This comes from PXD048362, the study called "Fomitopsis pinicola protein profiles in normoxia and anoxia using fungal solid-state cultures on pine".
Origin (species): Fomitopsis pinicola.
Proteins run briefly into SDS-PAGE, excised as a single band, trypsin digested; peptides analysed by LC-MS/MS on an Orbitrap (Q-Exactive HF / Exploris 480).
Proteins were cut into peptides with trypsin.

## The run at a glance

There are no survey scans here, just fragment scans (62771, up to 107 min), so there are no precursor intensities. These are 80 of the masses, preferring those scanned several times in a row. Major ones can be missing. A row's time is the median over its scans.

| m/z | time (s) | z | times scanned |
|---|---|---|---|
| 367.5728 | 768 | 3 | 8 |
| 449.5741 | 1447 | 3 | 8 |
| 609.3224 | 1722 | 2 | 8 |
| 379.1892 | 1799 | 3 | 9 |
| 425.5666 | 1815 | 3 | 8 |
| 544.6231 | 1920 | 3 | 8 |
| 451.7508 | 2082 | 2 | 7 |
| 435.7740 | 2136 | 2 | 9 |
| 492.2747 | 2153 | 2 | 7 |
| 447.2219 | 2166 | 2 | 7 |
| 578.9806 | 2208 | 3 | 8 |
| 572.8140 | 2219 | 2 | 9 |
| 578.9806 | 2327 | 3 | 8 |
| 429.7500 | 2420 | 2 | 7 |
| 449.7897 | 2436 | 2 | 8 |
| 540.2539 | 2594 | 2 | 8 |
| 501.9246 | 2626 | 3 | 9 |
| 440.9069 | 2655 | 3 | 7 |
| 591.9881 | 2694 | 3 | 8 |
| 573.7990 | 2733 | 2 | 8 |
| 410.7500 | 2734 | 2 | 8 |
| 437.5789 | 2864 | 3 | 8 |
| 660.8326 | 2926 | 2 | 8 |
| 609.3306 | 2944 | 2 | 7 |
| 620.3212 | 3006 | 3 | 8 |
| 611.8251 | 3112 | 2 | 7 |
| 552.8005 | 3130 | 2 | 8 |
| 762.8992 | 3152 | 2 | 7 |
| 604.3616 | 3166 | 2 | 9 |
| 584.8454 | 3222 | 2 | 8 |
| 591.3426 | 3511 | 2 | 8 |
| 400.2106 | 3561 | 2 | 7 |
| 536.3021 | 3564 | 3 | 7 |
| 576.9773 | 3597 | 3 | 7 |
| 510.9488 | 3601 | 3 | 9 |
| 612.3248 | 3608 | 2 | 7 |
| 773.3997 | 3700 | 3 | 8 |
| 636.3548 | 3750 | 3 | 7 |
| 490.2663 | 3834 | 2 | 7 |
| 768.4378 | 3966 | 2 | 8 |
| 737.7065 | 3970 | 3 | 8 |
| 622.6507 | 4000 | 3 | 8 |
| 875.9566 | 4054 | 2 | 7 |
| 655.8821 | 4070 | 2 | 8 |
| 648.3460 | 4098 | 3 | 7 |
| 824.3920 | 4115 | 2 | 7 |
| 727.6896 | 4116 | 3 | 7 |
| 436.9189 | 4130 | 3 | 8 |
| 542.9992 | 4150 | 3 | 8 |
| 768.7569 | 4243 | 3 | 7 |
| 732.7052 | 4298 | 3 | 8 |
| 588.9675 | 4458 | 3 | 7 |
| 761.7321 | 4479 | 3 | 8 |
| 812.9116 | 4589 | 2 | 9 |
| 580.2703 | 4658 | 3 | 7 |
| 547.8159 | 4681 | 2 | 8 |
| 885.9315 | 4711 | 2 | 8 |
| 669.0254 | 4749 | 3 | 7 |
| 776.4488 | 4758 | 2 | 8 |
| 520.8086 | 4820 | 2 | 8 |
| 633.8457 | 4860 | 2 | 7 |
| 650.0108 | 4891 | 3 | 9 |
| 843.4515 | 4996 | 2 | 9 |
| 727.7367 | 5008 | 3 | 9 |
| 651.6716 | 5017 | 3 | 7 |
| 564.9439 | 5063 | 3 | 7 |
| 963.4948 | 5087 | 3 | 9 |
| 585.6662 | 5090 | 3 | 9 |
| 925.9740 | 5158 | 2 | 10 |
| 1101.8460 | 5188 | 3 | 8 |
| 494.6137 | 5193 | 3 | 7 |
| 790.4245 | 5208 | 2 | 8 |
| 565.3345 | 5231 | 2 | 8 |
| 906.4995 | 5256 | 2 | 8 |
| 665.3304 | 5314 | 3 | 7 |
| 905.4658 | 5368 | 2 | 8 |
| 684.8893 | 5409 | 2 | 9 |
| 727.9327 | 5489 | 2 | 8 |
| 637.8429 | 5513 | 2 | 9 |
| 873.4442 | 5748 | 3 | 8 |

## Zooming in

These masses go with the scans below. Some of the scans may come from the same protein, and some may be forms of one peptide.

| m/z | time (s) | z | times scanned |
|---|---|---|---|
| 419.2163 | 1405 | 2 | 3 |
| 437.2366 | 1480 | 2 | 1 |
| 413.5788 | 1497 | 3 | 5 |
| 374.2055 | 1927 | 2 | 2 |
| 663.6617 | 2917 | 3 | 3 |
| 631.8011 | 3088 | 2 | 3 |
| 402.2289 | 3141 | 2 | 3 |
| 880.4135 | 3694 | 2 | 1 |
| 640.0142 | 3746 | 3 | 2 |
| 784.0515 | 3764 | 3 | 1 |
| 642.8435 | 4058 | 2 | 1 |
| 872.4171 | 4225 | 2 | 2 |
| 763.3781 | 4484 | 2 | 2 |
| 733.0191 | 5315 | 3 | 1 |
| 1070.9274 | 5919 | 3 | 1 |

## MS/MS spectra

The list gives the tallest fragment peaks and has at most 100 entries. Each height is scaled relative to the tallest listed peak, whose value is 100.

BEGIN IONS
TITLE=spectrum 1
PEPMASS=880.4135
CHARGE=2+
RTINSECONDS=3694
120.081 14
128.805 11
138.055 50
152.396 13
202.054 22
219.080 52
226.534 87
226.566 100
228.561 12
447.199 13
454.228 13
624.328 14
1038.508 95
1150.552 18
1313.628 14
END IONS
Fragment annotation:
- immonium F, 120.081
- b(2), 219.080
- b(4), 447.199
- y(4), 454.228
- y(6), 624.328
- y(10), 1038.508
- y(12), 1313.628
Candidate: AM(ox)IDFQPESTGLGSYK, strong
Protein: Transketolase (FOMPIDRAFT_1056926, S8EL82, Fomitopsis schrenkii)

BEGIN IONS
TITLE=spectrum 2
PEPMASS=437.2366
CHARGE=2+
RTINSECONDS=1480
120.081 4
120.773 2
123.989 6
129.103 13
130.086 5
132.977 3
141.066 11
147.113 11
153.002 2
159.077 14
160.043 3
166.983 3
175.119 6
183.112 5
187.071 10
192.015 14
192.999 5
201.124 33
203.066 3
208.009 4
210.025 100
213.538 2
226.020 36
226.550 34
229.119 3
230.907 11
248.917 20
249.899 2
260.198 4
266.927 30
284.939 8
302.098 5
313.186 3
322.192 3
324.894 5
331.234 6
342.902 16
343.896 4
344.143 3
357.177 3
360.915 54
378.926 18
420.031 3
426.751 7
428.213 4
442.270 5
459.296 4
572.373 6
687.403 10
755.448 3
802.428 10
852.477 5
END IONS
Fragment annotation:
- y(1)-H2O, 129.103
- y(1)-NH3, 130.086
- y(1), 147.113
- a(2), 159.077
- b(2), 187.071
- y(2), 260.198
- b(3), 302.098
- y(3), 331.234
- y(4)-NH3, 442.270
- y(4), 459.296
- y(5), 572.373
- y(6), 687.403
- y(7), 802.428
Candidate: ADDIQALK, very strong
Protein: Transketolase (FOMPIDRAFT_1056926, S8EL82, Fomitopsis schrenkii)

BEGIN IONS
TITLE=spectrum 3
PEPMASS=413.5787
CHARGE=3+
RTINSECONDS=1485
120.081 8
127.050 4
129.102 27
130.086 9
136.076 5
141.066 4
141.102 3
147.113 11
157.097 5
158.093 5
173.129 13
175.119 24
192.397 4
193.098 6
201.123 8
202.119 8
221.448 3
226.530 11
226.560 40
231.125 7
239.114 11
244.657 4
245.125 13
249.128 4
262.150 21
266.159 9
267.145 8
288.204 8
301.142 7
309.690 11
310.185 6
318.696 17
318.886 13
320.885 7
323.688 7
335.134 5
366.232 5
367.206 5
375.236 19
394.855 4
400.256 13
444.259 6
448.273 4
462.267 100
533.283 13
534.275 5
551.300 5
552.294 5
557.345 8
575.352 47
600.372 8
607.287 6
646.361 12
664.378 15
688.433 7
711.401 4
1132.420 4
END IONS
Fragment annotation:
- y(1)-NH3, 158.093
- int(SI-CO), 173.129
- y(1), 175.119
- int(SI), 201.123
- int(HT), 239.114
- y(2)-NH3, 245.125
- y(2), 262.150
- b(2), 266.159
- b(5)-H2O++, 267.145
- b(6)-H2O++, 323.688
- b(3), 367.206
- y(3), 375.236
- y(4)-H2O, 444.259
- y(4), 462.267
- b(5)-H2O, 533.283
- b(5)-NH3, 534.275
- b(5), 551.300
- y(5)-H2O, 557.345
- y(5), 575.352
- b(6)-H2O, 646.361
- b(6), 664.378
- y(6), 688.433
Candidate: KHTPSILSLSR, very strong
Protein: Transketolase (FOMPIDRAFT_1056926, S8EL82, Fomitopsis schrenkii)

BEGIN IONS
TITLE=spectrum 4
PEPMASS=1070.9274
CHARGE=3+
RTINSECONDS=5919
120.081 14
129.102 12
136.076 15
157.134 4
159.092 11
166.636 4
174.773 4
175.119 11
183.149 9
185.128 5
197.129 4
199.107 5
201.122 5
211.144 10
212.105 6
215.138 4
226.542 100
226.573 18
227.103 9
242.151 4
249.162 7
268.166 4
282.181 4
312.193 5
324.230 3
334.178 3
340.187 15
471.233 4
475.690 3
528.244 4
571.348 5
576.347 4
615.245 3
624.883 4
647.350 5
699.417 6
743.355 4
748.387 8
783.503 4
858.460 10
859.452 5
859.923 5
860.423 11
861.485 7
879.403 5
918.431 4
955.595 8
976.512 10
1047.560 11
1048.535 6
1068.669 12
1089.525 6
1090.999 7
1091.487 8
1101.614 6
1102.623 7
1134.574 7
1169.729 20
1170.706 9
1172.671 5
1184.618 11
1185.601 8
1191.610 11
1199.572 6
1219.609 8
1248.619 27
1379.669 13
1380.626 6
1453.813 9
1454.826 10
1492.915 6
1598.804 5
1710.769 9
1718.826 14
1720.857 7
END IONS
Fragment annotation: no ion series assigned
Candidate: no confident match

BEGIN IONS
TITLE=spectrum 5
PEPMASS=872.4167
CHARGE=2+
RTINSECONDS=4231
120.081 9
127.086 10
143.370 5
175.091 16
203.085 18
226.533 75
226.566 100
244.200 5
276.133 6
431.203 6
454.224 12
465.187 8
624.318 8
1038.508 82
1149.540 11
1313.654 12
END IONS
Compared with scan 1, the neutral mass is about 15.99 Da lighter. The peaks in common include scan 1's y(4), y(10) and y(12). Moved by the same mass: scan 1's b(2) to 203.085, b(4) to 431.203.
Fragment annotation:
- immonium F, 120.081
- a(2), 175.091
- b(2), 203.085
- int(FQ), 276.133
- b(4), 431.203
- y(4), 454.224
- y(10), 1038.508
- y(11)-NH3, 1149.540
- y(12), 1313.654
Candidate: AMIDFQPESTGLGSYK, strong
Protein: Transketolase (FOMPIDRAFT_1056926, S8EL82, Fomitopsis schrenkii)

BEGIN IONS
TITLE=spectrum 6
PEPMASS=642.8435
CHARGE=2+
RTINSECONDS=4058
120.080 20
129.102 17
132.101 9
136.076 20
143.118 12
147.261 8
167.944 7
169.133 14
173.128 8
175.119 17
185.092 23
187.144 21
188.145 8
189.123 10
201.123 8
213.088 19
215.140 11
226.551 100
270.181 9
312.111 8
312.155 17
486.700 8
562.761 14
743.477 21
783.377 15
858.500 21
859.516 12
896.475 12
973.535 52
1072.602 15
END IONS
Fragment annotation:
- y(1), 175.119
- a(2), 185.092
- b(2), 213.088
- b(3), 312.155
- y(7), 743.477
- y(8), 858.500
- y(9), 973.535
- y(10), 1072.602
Candidate: DPVDDVAIATIR, strong
Protein: Transketolase (FOMPIDRAFT_1056926, S8EL82, Fomitopsis schrenkii)

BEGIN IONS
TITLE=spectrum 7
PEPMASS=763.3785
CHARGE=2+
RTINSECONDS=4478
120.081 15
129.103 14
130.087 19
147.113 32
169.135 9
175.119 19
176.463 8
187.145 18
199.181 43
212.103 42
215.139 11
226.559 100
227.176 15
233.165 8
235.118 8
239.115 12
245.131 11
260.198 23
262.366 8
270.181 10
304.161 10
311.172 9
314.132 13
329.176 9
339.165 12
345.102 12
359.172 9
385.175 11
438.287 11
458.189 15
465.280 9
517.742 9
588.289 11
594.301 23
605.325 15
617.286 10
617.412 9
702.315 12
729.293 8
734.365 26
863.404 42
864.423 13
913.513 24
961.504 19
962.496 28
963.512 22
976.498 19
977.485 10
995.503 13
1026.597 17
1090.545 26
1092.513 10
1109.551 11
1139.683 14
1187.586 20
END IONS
Fragment annotation:
- y(1), 175.119
- y(2), 304.161
- a(3), 311.172
- b(3), 339.165
- y(6)-NH3++, 359.172
- y(5)-NH3, 588.289
- y(10)++, 594.301
- y(5), 605.325
- y(6), 734.365
- y(7), 863.404
- y(8), 976.498
- y(9), 1090.545
- y(10), 1187.586
Candidate: (pyro)-QNLPNLEESTIER, very strong
Protein: Transketolase (FOMPIDRAFT_1056926, S8EL82, Fomitopsis schrenkii)

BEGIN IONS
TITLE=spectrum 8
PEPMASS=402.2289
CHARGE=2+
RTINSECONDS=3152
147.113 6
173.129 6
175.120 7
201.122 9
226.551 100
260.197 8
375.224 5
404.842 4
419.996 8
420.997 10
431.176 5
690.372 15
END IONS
Fragment annotation:
- y(1), 147.113
- a(2), 173.129
- b(2), 201.122
- y(2), 260.197
- y(3), 375.224
- int(SLDD), 431.176
- y(6), 690.372
Candidate: LSLDDLK, strong
Protein: Transketolase (FOMPIDRAFT_1056926, S8EL82, Fomitopsis schrenkii)

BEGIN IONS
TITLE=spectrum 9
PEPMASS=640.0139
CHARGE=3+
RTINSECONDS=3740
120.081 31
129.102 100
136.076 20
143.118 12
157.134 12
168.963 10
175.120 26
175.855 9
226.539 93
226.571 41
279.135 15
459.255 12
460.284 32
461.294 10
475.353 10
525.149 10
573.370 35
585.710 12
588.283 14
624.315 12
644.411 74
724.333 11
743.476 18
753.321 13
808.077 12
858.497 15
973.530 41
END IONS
Against scan 6, the neutral mass is about 633.35 Da heavier. The peaks in common include that scan's y(1), y(7), y(8) and y(9).
Fragment annotation:
- immonium F, 120.081
- y(1), 175.120
- y(4), 460.284
- y(5), 573.370
- b(10)++, 588.283
- y(6), 644.411
- y(7), 743.476
- y(8), 858.497
- y(9), 973.530
Candidate: (ac)-SKFTKDPVDDVAIATIR, strong
Protein: Transketolase (FOMPIDRAFT_1056926, S8EL82, Fomitopsis schrenkii)

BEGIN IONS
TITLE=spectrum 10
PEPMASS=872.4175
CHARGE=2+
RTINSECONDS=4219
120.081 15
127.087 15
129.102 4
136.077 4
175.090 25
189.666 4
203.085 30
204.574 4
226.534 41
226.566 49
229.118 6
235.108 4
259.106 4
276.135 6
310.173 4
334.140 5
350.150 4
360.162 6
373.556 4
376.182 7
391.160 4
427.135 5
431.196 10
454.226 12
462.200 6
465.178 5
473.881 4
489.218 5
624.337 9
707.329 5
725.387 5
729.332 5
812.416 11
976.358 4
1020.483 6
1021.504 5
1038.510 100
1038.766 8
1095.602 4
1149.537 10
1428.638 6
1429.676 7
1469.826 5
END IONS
The same precursor as scan 5 and at about the same time. The peaks in common include scan 5's b(2), b(4), y(4) and y(10).
Fragment annotation:
- immonium F, 120.081
- y(1)-H2O, 129.102
- immonium Y, 136.077
- a(2), 175.090
- b(2), 203.085
- int(ID), 229.118
- int(FQ), 276.135
- y(2), 310.173
- int(DFQ), 391.160
- b(4), 431.196
- y(4), 454.226
- y(6), 624.337
- y(7), 725.387
- y(8), 812.416
- y(10)-H2O, 1020.483
- y(10)-NH3, 1021.504
- y(10), 1038.510
- y(11)-NH3, 1149.537
- y(13), 1428.638
Candidate: AMIDFQPESTGLGSYK, very strong
Protein: Transketolase (FOMPIDRAFT_1056926, S8EL82, Fomitopsis schrenkii)

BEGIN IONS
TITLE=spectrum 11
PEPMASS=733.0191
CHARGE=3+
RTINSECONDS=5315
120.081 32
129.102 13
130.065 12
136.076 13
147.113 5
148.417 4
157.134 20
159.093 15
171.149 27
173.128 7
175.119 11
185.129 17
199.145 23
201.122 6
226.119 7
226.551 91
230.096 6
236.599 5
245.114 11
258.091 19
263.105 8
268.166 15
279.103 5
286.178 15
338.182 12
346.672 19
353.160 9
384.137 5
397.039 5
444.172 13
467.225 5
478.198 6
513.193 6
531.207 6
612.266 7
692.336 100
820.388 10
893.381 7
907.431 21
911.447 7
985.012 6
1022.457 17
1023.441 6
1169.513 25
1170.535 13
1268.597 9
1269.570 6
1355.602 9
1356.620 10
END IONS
Fragment annotation:
- immonium F, 120.081
- immonium Y, 136.076
- immonium W, 159.093
- a(2), 171.149
- int(SL-CO), 173.128
- y(1), 175.119
- b(2), 199.145
- int(SL), 201.122
- int(QP), 226.119
- int(PC(cam)-CO), 230.096
- int(PC(cam)), 258.091
- int(FD), 263.105
- b(3)-H2O, 268.166
- b(3), 286.178
- y(2), 338.182
- y(5)++, 346.672
- int(PC(cam)W), 444.172
- y(3), 467.225
- y(5), 692.336
- y(6), 820.388
- y(7), 907.431
- b(8)-H2O, 911.447
- y(8), 1022.457
- y(9), 1169.513
- y(10), 1268.597
- y(11), 1355.602
Candidate: VVSLPC(cam)WSVFDSQPQEYR, very strong
Protein: Transketolase (FOMPIDRAFT_1056926, S8EL82, Fomitopsis schrenkii)

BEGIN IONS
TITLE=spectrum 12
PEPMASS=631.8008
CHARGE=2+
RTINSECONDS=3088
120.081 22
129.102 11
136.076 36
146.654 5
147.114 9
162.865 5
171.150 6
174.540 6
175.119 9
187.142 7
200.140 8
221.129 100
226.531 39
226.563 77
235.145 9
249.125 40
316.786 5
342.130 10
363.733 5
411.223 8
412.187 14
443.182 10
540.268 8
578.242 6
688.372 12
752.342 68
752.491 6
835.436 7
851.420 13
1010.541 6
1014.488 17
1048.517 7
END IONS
Fragment annotation:
- immonium F, 120.081
- y(1)-H2O, 129.102
- immonium Y, 136.076
- y(1), 147.114
- a(2), 221.129
- b(2), 249.125
- int(PDE), 342.130
- y(3), 411.223
- b(3), 412.187
- int(PDET), 443.182
- y(4), 540.268
- y(6), 752.342
- y(7), 851.420
- y(8), 1014.488
Candidate: TFYVPDETYK, strong; alternatively TFYVPEDTYK, very weak
More than one sequence is compatible with the scan.
Protein: Transketolase (FOMPIDRAFT_1056926, S8EL82, Fomitopsis schrenkii)

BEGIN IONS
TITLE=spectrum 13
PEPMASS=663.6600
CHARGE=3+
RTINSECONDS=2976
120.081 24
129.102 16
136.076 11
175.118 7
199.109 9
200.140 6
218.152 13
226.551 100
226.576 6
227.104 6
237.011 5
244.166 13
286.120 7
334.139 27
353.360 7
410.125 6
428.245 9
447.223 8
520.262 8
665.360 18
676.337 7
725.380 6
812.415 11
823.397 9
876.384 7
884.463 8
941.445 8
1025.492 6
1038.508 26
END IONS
Compared with scan 10, this peptide measures about 245.14 Da heavier. Recurring here: scan 10's y(7), y(8) and y(10). Shifted by that mass: that scan's b(4) to 676.337 (b(6) here).
Fragment annotation:
- immonium F, 120.081
- y(1)-H2O, 129.102
- immonium Y, 136.076
- y(3)++, 199.109
- b(6), 676.337
- y(7), 725.380
- y(8), 812.415
- b(7), 823.397
- y(9), 941.445
- y(10), 1038.508
Candidate: TKAM(ox)IDFQPESTGLGSYK, strong
Protein: Transketolase (FOMPIDRAFT_1056926, S8EL82, Fomitopsis schrenkii)

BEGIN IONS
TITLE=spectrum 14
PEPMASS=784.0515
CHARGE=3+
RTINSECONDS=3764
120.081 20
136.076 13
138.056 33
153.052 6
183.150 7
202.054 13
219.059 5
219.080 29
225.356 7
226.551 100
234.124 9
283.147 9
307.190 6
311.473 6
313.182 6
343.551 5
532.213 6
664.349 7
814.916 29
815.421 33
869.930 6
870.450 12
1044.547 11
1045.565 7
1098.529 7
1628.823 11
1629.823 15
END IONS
Relative to scan 1, this peptide measures about 590.32 Da heavier. Recurring here: scan 1's b(2). Moved by the same mass: that scan's y(4) to 1044.547 (y(9) here), y(10) to 1628.823 (y(15) here).
Fragment annotation:
- immonium F, 120.081
- immonium Y, 136.076
- b(2), 219.080
- y(15)++, 814.916
- y(15)++ M+1, 815.421
- y(16)-H2O++, 869.930
- y(16)-NH3++, 870.450
- y(9), 1044.547
- y(15), 1628.823
- y(15) M+1, 1629.823
Candidate: AM(ox)IDFQPESTGLGSYKGTYIR, weak
Protein: Transketolase (FOMPIDRAFT_1056926, S8EL82, Fomitopsis schrenkii), if the peptide is right

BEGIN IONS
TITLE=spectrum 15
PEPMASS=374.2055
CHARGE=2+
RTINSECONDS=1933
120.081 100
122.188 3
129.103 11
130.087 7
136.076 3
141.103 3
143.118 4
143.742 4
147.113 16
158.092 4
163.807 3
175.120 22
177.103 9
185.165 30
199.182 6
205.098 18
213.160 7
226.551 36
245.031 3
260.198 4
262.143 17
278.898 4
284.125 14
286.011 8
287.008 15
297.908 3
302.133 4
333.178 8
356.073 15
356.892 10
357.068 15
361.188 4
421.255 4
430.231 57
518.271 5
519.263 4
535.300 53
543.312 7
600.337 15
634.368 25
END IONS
Fragment annotation:
- immonium F, 120.081
- y(1)-H2O, 129.103
- y(1)-NH3, 130.087
- y(1), 147.113
- a(2), 177.103
- b(2), 205.098
- y(2), 262.143
- int(PAD), 284.125
- y(3), 333.178
- y(4), 430.231
- y(5), 543.312
- y(6), 600.337
Candidate: FGLPADK, very strong
Protein: Transketolase (FOMPIDRAFT_1056926, S8EL82, Fomitopsis schrenkii)

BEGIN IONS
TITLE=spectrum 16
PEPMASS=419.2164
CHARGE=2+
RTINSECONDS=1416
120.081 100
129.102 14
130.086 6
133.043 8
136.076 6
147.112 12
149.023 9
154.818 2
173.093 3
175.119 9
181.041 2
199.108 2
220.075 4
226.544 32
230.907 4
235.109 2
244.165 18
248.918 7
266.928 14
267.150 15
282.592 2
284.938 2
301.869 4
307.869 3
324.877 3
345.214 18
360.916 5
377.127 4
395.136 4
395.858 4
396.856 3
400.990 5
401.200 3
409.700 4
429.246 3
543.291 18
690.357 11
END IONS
Fragment annotation:
- immonium F, 120.081
- y(1)-H2O, 129.102
- y(1)-NH3, 130.086
- y(1), 147.112
- y(2), 244.165
- a(2), 267.150
- y(4), 429.246
- y(5), 543.291
- y(6), 690.357
Candidate: FFNANPK, very strong
Protein: Transketolase (FOMPIDRAFT_1056926, S8EL82, Fomitopsis schrenkii)

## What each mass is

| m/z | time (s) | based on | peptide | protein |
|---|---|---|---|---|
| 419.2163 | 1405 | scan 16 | FFNANPK | Transketolase (S8EL82) |
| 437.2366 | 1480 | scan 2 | ADDIQALK | Transketolase (S8EL82) |
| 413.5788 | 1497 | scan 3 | KHTPSILSLSR | Transketolase (S8EL82) |
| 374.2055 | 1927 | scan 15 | FGLPADK | Transketolase (S8EL82) |
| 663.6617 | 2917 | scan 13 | TKAM(ox)IDFQPESTGLGSYK | Transketolase (S8EL82) |
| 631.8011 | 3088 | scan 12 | TFYVPDETYK | Transketolase (S8EL82) |
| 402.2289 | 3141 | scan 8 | LSLDDLK | Transketolase (S8EL82) |
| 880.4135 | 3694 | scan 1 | AM(ox)IDFQPESTGLGSYK | Transketolase (S8EL82) |
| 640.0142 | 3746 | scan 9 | (ac)-SKFTKDPVDDVAIATIR | Transketolase (S8EL82) |
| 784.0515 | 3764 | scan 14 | AM(ox)IDFQPESTGLGSYKGTYIR (uncertain) | Transketolase (S8EL82), if the peptide is right |
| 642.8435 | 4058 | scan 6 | DPVDDVAIATIR | Transketolase (S8EL82) |
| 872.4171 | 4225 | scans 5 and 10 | AMIDFQPESTGLGSYK | Transketolase (S8EL82) |
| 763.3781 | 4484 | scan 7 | (pyro)-QNLPNLEESTIER | Transketolase (S8EL82) |
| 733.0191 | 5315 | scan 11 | VVSLPC(cam)WSVFDSQPQEYR | Transketolase (S8EL82) |
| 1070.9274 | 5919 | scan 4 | unassigned | - |

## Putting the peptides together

- Scans 1, 2, 3, 5, 6, 7, 8, 9, 10, 11, 12, 13, 15 and 16: 12 peptides of Transketolase (FOMPIDRAFT_1056926, S8EL82, Fomitopsis schrenkii). These scans cover residues 2-18, 50-56, 88-94, 273-280, 283-299, 394-411, 520-543 and 587-604 of its 684 residues. Scan 14 may belong here too.